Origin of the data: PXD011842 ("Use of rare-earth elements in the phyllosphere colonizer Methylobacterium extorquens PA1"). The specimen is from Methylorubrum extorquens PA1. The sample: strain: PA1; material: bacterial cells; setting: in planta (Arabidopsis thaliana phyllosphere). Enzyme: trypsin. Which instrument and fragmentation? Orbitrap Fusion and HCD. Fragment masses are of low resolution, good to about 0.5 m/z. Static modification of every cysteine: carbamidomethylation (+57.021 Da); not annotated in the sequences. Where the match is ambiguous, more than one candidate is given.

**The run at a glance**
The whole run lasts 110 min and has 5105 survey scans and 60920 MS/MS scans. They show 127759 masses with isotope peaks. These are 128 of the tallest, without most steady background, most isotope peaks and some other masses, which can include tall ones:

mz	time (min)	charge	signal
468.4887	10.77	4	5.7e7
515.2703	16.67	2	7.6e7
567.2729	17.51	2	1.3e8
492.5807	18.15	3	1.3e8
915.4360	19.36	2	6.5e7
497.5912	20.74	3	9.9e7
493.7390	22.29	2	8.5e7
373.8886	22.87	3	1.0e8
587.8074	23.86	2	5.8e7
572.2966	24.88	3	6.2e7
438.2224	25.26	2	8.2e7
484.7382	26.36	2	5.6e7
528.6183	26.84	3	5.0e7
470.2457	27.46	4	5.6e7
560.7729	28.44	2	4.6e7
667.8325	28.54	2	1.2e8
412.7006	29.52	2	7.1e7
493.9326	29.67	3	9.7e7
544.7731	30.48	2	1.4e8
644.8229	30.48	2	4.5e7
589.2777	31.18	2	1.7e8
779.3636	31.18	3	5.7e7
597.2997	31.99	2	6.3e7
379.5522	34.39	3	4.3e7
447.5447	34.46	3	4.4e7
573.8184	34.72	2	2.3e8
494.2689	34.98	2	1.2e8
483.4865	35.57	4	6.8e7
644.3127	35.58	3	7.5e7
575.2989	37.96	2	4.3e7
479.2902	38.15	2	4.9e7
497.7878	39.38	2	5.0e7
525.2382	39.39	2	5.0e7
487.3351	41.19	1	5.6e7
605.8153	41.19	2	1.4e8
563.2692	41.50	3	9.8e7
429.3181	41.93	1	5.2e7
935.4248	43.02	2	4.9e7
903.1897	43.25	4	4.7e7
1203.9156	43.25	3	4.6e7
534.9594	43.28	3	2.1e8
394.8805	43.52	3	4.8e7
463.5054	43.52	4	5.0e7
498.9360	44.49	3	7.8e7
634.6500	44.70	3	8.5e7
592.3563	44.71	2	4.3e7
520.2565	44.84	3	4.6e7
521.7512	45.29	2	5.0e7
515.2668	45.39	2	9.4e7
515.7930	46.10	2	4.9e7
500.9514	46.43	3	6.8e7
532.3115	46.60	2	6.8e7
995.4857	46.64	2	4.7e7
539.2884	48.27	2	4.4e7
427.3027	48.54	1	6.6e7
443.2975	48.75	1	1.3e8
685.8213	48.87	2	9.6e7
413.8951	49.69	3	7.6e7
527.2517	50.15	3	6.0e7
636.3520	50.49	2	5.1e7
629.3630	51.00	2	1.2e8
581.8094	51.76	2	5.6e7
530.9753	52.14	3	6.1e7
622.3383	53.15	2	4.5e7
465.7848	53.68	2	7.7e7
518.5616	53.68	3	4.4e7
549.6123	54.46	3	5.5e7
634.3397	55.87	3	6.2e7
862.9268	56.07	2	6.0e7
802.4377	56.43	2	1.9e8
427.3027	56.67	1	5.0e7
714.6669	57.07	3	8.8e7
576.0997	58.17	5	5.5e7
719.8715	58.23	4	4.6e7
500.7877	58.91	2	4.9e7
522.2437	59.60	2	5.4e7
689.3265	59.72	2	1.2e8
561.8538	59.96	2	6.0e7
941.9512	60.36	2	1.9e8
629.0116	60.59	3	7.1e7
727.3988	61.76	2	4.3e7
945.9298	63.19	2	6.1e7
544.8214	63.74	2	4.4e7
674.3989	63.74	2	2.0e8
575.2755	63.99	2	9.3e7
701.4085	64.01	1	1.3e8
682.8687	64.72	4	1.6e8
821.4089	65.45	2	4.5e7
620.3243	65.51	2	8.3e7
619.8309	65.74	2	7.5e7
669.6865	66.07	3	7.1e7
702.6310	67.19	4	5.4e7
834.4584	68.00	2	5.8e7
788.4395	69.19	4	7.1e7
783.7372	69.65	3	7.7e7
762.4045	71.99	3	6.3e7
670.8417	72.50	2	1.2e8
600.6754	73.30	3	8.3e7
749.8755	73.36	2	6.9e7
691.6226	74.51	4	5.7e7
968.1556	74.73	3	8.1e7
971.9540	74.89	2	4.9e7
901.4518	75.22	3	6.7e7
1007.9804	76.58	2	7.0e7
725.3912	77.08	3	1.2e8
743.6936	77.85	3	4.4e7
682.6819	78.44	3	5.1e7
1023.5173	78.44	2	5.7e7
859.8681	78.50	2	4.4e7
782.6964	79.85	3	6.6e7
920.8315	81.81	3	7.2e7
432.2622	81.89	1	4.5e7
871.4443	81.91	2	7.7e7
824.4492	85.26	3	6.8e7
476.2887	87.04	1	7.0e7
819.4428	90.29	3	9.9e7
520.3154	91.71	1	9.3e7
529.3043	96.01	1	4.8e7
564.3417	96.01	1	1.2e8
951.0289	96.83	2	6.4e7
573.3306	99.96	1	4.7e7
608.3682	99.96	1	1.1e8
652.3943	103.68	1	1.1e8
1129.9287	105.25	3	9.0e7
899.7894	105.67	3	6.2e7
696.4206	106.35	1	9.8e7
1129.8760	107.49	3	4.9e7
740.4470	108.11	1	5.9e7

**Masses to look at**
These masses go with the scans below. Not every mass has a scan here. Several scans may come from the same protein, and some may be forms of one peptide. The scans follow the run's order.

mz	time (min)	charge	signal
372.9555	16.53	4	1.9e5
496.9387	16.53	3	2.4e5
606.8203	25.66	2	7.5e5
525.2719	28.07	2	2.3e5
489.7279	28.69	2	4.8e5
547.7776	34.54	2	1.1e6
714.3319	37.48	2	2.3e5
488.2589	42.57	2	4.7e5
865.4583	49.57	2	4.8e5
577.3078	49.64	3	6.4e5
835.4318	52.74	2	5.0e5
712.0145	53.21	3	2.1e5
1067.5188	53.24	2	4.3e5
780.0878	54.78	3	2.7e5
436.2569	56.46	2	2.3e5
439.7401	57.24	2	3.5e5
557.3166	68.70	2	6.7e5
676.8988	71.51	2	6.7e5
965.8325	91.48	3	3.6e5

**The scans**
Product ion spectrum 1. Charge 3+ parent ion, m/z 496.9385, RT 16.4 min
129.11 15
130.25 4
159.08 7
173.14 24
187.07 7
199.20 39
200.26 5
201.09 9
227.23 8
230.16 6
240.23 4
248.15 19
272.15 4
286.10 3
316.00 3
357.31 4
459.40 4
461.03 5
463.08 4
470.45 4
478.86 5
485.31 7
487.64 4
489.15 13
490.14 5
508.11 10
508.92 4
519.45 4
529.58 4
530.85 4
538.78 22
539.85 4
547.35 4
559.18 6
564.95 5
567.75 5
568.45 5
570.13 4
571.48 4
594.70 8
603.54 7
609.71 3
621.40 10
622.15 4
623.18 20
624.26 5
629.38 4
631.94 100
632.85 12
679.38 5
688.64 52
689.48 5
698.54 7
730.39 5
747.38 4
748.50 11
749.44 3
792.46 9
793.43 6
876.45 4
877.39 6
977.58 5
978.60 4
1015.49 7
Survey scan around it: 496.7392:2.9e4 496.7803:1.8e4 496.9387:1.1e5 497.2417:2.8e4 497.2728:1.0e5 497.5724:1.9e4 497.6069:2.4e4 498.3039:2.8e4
Proposed peptides:
- LLGEVTKNDRDTK (prob. 0.99)
Fragment ions: 248.15: y2, 519.45: y4, 748.50: y6, 876.45: y7, 977.58: y8, 489.15: y8 2+, 538.78: y9 2+, 603.54: y10 2+, 631.94: y11 2+, 688.64: y12 2+, 227.23: b2, 621.40: b11 2+, 129.11: y1-H2O, 230.16: y2-H2O, 199.20: a2, 594.70: y10-H2O 2+ or y10-NH3 2+, 623.18: y11-H2O 2+ or y11-NH3 2+, 749.44: y6 M+1, 978.60: y8 M+1

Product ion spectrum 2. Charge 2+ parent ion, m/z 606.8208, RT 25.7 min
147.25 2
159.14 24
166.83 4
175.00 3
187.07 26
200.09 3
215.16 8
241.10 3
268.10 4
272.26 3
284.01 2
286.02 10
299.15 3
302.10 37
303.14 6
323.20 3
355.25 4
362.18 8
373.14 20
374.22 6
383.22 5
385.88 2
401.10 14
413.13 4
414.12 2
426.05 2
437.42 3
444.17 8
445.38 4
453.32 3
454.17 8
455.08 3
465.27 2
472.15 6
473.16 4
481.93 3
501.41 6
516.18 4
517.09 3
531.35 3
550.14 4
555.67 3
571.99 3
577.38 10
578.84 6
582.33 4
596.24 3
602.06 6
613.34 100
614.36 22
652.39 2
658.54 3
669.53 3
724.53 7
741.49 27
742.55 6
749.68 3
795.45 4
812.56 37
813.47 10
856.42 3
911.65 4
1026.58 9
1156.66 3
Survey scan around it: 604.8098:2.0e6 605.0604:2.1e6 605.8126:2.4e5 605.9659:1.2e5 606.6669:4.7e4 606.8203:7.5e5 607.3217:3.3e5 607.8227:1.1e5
Proposed peptides:
- SVDVAQPAAQAR (prob. 0.98)
Fragment ions: 175.00: y1, 374.22: y3, 516.18: y5, 613.34: y6, 741.49: y7, 812.56: y8, 911.65: y9, 1026.58: y10, 187.07: b2, 302.10: b3, 401.10: b4, 472.15: b5, 596.24: y6-NH3, 795.45: y8-NH3, 383.22: b4-H2O, 454.17: b5-H2O, 582.33: b6-H2O, 159.14: a2, 373.14: a4, 444.17: a5, 614.36: y6 M+1, 742.55: y7 M+1, 813.47: y8 M+1

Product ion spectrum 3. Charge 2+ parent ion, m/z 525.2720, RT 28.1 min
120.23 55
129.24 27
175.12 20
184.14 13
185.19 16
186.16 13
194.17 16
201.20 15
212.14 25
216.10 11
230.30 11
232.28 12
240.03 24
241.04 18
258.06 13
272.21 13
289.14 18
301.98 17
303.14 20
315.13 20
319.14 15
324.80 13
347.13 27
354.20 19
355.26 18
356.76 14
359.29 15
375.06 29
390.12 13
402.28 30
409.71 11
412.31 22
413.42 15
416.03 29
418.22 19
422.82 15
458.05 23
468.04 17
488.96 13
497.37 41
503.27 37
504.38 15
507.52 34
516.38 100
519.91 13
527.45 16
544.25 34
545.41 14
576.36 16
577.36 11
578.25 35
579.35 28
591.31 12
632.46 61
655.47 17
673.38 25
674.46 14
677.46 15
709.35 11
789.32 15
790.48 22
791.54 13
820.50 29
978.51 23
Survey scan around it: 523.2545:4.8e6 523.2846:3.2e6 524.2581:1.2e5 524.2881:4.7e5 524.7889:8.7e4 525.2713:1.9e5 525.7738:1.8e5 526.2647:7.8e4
Proposed peptides:
- QTFEQIQR (prob. 0.90)
Fragment ions: 175.12: y1, 303.14: y2, 544.25: y4, 673.38: y5, 820.50: y6, 212.14: b2-H2O, 516.38: p-H2O 2+, 120.23: immonium F, 545.41: y4 M+1, 674.46: y5 M+1

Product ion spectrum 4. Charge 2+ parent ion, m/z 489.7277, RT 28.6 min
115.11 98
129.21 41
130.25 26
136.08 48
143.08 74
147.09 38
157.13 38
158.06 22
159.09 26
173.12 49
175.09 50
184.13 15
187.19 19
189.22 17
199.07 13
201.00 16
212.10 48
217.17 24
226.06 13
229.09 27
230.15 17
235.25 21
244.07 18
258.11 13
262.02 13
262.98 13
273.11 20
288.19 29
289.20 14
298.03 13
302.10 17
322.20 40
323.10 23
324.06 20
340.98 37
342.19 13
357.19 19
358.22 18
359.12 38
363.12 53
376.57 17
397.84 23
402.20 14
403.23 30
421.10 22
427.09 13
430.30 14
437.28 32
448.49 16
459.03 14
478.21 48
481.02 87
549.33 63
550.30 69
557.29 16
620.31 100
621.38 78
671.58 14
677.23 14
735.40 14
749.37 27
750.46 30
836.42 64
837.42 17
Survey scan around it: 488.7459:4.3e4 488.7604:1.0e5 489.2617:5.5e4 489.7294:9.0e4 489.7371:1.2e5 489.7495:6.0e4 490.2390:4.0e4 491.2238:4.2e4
Proposed peptides:
- ASAEATASDR (prob. 0.99)
Fragment ions: 175.09: y1, 549.33: y5, 620.31: y6, 749.37: y7, 159.09: b2, 230.15: b3, 359.12: b4, 157.13: y1-H2O, 273.11: y2-NH3, 212.10: b3-H2O, 430.30: b5 or y4-H2O, 481.02: p-H2O 2+

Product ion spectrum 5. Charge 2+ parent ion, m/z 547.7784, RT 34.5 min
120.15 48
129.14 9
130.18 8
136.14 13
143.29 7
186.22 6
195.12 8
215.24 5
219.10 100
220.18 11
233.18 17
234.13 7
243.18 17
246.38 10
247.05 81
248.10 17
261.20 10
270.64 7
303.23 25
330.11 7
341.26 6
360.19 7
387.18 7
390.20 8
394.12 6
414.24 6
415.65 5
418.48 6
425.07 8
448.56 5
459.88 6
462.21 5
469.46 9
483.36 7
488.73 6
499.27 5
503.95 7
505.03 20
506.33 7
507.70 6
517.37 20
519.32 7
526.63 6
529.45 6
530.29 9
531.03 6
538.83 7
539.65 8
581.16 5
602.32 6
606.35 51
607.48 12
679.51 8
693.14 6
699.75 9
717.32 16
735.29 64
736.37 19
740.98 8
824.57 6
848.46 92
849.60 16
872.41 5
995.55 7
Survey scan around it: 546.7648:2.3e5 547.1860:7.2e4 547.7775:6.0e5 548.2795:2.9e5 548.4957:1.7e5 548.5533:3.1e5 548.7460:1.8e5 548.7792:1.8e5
Proposed peptides:
- VFIETSDGAR (prob. 0.99)
Fragment ions: 246.38: y2, 303.23: y3, 606.35: y6, 735.29: y7, 848.46: y8, 995.55: y9, 247.05: b2, 360.19: b3, 717.32: y7-H2O, 219.10: a2, 538.83: p-H2O 2+, 539.65: p-NH3 2+, 120.15: immonium F, 607.48: y6 M+1, 736.37: y7 M+1, 849.60: y8 M+1

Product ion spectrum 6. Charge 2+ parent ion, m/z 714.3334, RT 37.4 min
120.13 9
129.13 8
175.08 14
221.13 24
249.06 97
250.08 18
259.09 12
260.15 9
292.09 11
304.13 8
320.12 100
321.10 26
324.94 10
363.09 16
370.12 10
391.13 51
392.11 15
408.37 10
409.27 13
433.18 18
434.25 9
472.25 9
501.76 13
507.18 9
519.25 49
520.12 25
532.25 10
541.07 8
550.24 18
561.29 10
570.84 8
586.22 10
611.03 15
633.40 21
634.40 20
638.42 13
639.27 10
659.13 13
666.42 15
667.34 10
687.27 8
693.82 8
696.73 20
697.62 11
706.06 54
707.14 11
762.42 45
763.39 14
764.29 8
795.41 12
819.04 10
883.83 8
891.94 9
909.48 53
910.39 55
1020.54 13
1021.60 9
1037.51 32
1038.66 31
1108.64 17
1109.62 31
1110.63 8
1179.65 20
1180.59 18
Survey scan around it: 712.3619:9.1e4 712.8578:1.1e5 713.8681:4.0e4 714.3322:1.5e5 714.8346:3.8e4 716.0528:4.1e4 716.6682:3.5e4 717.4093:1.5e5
Proposed peptides:
- (pyro)-QHAAQFETVEER (prob. 0.99)
Fragment ions: 175.08: y1, 304.13: y2, 433.18: y3, 532.25: y4, 633.40: y5, 762.42: y6, 909.48: y7, 1037.51: y8, 1108.64: y9, 1179.65: y10, 659.13: y11 2+, 249.06: b2, 320.12: b3, 391.13: b4, 519.25: b5, 666.42: b6, 795.41: b7, 221.13: a2, 292.09: a3, 120.13: immonium F, 392.11: b4 M+1, 763.39: y6 M+1, 1180.59: y10 M+1

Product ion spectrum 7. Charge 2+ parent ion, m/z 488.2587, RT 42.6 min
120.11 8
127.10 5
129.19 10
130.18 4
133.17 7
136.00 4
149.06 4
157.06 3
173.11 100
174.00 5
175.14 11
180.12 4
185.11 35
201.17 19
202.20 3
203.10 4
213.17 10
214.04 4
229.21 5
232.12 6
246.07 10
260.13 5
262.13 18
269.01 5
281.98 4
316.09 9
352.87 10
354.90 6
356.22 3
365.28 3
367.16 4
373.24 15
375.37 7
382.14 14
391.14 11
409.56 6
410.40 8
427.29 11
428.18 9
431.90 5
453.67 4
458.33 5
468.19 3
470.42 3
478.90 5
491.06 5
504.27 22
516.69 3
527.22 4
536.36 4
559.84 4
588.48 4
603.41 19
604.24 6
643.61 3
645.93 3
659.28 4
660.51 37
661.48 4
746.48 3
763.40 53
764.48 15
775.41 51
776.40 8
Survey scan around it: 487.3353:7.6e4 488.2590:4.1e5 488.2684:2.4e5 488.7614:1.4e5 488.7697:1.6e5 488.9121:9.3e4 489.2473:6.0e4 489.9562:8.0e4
Proposed peptides:
- SLDGLVESR (prob. 0.99)
Fragment ions: 175.14: y1, 262.13: y2, 391.14: y3, 246.07: y4 2+, 603.41: y5, 660.51: y6, 775.41: y7, 201.17: b2, 316.09: b3, 468.19: b5-H2O, 173.11: a2, 373.24: b4 or y3-H2O, 604.24: y5 M+1, 661.48: y6 M+1, 776.40: y7 M+1

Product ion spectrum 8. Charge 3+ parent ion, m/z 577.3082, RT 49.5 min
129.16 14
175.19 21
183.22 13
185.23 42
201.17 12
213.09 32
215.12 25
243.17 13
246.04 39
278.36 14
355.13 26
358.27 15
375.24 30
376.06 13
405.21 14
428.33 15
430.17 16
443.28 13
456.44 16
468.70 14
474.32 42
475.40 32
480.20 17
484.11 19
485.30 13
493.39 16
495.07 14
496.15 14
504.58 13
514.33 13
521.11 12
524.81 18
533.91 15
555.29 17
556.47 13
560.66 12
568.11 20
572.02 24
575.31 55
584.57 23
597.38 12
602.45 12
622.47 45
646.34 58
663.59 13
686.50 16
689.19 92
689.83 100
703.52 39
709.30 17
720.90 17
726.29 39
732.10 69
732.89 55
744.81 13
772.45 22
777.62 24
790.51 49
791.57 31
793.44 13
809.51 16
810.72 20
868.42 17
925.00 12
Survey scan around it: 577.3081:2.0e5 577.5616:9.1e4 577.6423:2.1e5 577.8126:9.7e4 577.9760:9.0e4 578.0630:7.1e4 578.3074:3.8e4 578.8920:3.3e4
Proposed peptides:
- LVENQAATLSQTVEAR (prob. 0.99)
Fragment ions: 175.19: y1, 246.04: y2, 375.24: y3, 474.32: y4, 575.31: y5, 703.52: y6, 790.51: y7, 213.09: b2, 726.29: b7, 514.33: b10 2+, 772.45: y7-H2O, 709.30: b7-NH3, 185.23: a2, 456.44: b4 or y4-H2O, 791.57: y7 M+1

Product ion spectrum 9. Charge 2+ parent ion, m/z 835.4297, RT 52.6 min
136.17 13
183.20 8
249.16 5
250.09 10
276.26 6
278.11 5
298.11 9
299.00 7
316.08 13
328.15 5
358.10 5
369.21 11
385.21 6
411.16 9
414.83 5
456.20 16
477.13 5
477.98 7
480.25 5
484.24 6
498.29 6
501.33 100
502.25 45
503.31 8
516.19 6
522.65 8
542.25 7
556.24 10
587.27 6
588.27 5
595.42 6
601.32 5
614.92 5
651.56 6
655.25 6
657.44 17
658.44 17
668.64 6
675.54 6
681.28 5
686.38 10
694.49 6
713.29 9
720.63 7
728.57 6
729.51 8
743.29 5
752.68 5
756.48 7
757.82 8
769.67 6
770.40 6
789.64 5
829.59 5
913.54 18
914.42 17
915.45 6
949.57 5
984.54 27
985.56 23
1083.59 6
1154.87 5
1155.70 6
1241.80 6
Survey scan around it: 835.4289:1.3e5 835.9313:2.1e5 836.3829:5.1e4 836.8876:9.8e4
Proposed peptides:
- EADLSAVAGQAGVPQTR (prob. 0.99)
Fragment ions: 276.26: y2, 501.33: y4, 657.44: y6, 728.57: y7, 913.54: y9, 984.54: y10, 1083.59: y11, 1241.80: y13, 316.08: b3, 516.19: b5, 587.27: b6, 686.38: b7, 183.20: b2-H2O, 298.11: b3-H2O, 411.16: b4-H2O, 498.29: b5-H2O, 658.44: a7, 729.51: a8, 502.25: y4 M+1

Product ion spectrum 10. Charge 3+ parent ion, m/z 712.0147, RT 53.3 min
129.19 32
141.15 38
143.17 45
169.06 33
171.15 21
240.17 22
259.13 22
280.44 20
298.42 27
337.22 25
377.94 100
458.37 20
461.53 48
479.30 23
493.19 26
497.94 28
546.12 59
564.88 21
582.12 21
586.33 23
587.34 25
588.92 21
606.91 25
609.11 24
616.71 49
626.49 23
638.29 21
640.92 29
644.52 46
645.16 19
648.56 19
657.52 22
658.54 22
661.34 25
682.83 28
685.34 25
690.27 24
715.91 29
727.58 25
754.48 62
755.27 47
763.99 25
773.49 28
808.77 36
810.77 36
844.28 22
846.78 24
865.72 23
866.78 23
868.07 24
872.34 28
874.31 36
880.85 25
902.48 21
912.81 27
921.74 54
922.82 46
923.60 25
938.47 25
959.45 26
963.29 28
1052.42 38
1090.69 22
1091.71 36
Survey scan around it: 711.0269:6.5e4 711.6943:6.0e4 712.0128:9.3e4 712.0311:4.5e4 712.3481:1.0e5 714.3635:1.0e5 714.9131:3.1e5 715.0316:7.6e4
Proposed peptides:
- ASLDDDGAEAVPAPAPAAAPEAK (prob. 0.90)
Fragment ions: 586.33: y6, 657.52: y7, 754.48: y8, 377.94: y8 2+, 1090.69: y12, 546.12: y12 2+, 606.91: b13 2+, 810.77: b18 2+, 129.19: y1-H2O, 141.15: b2-H2O, 874.31: b9 or y19 2+

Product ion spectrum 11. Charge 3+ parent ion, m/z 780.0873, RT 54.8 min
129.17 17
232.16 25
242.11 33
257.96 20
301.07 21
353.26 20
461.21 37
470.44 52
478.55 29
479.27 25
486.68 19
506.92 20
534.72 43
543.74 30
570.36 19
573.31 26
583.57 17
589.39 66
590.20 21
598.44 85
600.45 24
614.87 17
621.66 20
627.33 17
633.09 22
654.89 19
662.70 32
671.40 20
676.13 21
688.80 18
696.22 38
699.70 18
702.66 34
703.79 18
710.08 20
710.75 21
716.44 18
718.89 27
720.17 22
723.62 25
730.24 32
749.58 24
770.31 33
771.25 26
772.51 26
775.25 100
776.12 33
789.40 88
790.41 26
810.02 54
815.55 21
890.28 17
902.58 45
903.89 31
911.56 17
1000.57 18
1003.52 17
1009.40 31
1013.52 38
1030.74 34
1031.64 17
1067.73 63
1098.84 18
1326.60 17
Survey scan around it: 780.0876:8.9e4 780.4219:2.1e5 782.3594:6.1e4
Proposed peptides:
- IGARPISDEQQLQLSIQTQGR (prob. 0.99)
Fragment ions: 232.16: y2, 461.21: y4, 589.39: y5, 702.66: y6, 789.40: y7, 902.58: y8, 1030.74: y9, 723.62: y19 3+, 242.11: b3, 470.44: b9 2+, 1067.73: b10, 534.72: b10 2+, 598.44: b11 2+, 654.89: b12 2+, 718.89: b13 2+, 775.25: b14 2+, 772.51: y7-NH3, 710.08: b13-H2O 2+, 810.02: b15-H2O 2+, 911.56: a9, 590.20: y5 M+1, 703.79: y6 M+1, 790.41: y7 M+1, 1031.64: y9 M+1

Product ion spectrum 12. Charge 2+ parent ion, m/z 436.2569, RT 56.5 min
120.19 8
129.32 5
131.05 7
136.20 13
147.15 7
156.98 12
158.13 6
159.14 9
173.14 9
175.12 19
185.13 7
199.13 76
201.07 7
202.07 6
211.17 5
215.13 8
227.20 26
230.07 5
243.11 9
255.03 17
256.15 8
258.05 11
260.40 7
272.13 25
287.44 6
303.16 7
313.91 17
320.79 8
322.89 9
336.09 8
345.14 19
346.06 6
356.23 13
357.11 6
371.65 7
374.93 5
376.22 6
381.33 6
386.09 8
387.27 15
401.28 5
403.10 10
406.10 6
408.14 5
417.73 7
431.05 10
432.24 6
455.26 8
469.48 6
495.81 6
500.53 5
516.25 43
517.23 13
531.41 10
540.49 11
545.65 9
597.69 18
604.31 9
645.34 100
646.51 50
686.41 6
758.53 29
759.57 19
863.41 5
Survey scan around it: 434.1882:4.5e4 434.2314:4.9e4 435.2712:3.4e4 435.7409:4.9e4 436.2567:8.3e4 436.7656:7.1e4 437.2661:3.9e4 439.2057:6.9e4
Proposed peptides:
- ILELMPR (prob. 0.99)
Fragment ions: 175.12: y1, 272.13: y2, 403.10: y3, 516.25: y4, 645.34: y5, 758.53: y6, 227.20: b2, 356.23: b3, 386.09: y3-NH3, 199.13: a2, 517.23: y4 M+1, 646.51: y5 M+1

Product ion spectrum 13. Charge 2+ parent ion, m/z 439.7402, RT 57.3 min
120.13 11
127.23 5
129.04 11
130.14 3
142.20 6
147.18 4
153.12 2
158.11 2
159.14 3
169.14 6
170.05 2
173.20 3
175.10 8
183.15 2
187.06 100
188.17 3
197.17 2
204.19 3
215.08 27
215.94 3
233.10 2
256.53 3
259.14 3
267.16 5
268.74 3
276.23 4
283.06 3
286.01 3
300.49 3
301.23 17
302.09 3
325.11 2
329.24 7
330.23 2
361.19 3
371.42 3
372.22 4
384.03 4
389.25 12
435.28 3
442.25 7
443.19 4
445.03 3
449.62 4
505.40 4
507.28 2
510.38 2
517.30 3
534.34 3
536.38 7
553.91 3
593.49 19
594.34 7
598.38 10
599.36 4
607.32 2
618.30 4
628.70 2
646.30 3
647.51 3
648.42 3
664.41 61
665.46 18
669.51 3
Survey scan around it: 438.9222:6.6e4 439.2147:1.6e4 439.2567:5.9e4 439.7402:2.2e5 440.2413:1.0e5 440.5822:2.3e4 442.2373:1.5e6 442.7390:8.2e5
Proposed peptides:
- DVAGFLTR (prob. 0.99)
Fragment ions: 175.10: y1, 276.23: y2, 389.25: y3, 536.38: y4, 593.49: y5, 664.41: y6, 215.08: b2, 158.11: y1-NH3, 259.14: y2-NH3, 372.22: y3-NH3, 197.17: b2-H2O, 187.06: a2, 120.13: immonium F, 594.34: y5 M+1, 665.46: y6 M+1

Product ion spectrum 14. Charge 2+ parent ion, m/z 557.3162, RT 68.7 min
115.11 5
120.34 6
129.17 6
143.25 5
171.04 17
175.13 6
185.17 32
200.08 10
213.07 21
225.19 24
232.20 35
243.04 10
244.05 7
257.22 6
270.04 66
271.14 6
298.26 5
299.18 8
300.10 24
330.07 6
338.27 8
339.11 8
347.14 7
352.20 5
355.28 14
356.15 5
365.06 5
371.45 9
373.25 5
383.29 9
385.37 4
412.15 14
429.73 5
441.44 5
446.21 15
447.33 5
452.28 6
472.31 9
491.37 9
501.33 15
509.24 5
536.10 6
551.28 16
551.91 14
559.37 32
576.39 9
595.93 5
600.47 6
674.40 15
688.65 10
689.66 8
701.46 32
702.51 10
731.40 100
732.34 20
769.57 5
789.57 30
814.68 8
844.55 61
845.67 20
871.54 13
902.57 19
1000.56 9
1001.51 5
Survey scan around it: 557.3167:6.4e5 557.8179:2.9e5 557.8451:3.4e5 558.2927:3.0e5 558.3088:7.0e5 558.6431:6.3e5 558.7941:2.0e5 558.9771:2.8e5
Proposed peptides:
- LGVLGDIVDGR (prob. 0.99)
Fragment ions: 175.13: y1, 232.20: y2, 347.14: y3, 446.21: y4, 559.37: y5, 674.40: y6, 731.40: y7, 844.55: y8, 472.31: y9 2+, 1000.56: y10, 171.04: b2, 270.04: b3, 383.29: b4, 330.07: y3-NH3, 143.25: a2, 355.28: a4, 447.33: y4 M+1, 732.34: y7 M+1, 845.67: y8 M+1, 1001.51: y10 M+1

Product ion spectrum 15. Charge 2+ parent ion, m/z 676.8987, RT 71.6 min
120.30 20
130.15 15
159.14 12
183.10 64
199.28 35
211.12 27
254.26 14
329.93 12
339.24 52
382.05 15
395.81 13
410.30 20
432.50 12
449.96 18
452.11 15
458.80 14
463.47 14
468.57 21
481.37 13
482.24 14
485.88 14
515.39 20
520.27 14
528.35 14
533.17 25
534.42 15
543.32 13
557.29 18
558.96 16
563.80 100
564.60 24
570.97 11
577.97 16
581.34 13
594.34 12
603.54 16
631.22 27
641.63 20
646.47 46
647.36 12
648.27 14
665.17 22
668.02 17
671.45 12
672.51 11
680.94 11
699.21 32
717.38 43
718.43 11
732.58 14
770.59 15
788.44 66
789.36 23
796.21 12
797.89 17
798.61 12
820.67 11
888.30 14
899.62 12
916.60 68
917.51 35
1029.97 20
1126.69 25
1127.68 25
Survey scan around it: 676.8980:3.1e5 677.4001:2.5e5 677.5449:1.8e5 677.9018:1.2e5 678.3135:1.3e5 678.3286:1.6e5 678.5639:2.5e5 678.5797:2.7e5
Proposed peptides:
- ILPLQAALTEGAR (prob. 0.99)
Fragment ions: 432.50: y4, 533.17: y5, 646.47: y6, 717.38: y7, 788.44: y8, 916.60: y9, 458.80: y9 2+, 1126.69: y11, 563.80: y11 2+, 820.67: b8, 199.28: a2, 515.39: y10 2+ or y5-H2O, 668.02: p-H2O 2+, 647.36: y6 M+1, 718.43: y7 M+1, 789.36: y8 M+1, 917.51: y9 M+1

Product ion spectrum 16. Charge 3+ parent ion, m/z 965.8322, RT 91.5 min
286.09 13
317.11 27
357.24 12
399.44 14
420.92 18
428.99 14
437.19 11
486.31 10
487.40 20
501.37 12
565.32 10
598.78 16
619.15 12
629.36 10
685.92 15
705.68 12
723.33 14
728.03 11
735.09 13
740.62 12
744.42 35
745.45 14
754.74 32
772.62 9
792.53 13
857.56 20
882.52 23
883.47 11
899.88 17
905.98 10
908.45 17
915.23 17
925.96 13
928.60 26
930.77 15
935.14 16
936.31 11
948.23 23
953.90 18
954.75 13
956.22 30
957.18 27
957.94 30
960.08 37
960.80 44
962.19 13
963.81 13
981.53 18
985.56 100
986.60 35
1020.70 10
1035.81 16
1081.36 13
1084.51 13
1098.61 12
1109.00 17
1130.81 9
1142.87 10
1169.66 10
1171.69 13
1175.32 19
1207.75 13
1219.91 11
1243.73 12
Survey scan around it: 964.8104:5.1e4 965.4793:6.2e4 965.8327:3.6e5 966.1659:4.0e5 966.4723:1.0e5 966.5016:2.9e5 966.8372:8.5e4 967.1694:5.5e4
Proposed peptides:
- IENANDGLKDLVGGASENLGAIEQGLAAR (prob. 0.90)
Fragment ions: 317.11: y3, 487.40: y5, 744.42: y7, 857.56: y8, 928.60: y9, 985.56: y10, 1098.61: y11, 357.24: b3, 956.22: b19 2+, 629.36: a6, 960.08: p-H2O 3+, 745.45: y7 M+1, 986.60: y10 M+1

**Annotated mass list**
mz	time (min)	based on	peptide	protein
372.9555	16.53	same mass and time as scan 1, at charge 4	LLGEVTKNDRDTK	Apolipoprotein A1/A4/E (A0AAX3WDI4)
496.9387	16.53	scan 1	LLGEVTKNDRDTK	Apolipoprotein A1/A4/E (A0AAX3WDI4)
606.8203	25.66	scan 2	SVDVAQPAAQAR	Apolipoprotein A1/A4/E (A0AAX3WDI4)
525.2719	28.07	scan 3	QTFEQIQR	Apolipoprotein A1/A4/E (A0AAX3WDI4)
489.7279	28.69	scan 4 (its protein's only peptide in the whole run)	ASAEATASDR	Uncharacterized protein (A0A2N9ALS6) (rests on one peptide)
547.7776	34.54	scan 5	VFIETSDGAR	Malonyl-CoA synthase (A0AAX3WGX5)
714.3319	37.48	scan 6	(pyro)-QHAAQFETVEER	Apolipoprotein A1/A4/E (A0AAX3WDI4)
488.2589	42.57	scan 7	SLDGLVESR	Apolipoprotein A1/A4/E (A0AAX3WDI4)
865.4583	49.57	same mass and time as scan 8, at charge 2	LVENQAATLSQTVEAR	Apolipoprotein A1/A4/E (A0AAX3WDI4)
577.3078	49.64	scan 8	LVENQAATLSQTVEAR	Apolipoprotein A1/A4/E (A0AAX3WDI4)
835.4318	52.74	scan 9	EADLSAVAGQAGVPQTR	Malonyl-CoA synthase (A0AAX3WGX5)
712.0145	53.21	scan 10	ASLDDDGAEAVPAPAPAAAPEAK	Apolipoprotein A1/A4/E (A0AAX3WDI4)
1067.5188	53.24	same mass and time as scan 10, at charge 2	ASLDDDGAEAVPAPAPAAAPEAK	Apolipoprotein A1/A4/E (A0AAX3WDI4)
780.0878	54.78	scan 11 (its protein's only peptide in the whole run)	IGARPISDEQQLQLSIQTQGR	Efflux pump membrane transporter (A0AAX3WI22) (rests on one peptide)
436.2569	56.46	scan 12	ILELMPR	Malonyl-CoA synthase (A0AAX3WGX5)
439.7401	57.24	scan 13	DVAGFLTR	Apolipoprotein A1/A4/E (A0AAX3WDI4)
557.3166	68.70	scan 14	LGVLGDIVDGR	Apolipoprotein A1/A4/E (A0AAX3WDI4)
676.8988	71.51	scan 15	ILPLQAALTEGAR	Apolipoprotein A1/A4/E (A0AAX3WDI4)
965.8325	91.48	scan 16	IENANDGLKDLVGGASENLGAIEQGLAAR	Apolipoprotein A1/A4/E (A0AAX3WDI4)

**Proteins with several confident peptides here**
- Scans 1, 2, 3, 6, 7, 8, 10, 13, 14, 15 and 16: 11 peptides of Apolipoprotein A1/A4/E (KEC54_25680, A0AAX3WDI4, Methylorubrum extorquens). These scans cover residues 1723-1735, 1767-1777, 1835-1843, 1850-1865, 1923-1934, 2278-2314, 2569-2580, 2661-2683, 2733-2740 and 2762-2774 of its 2801 residues.
- Scans 5, 9 and 12: 3 peptides of Malonyl-CoA synthase (KEC54_04375, A0AAX3WGX5, Methylorubrum extorquens). These scans cover residues 25-34, 117-133 and 243-249 of its 510 residues.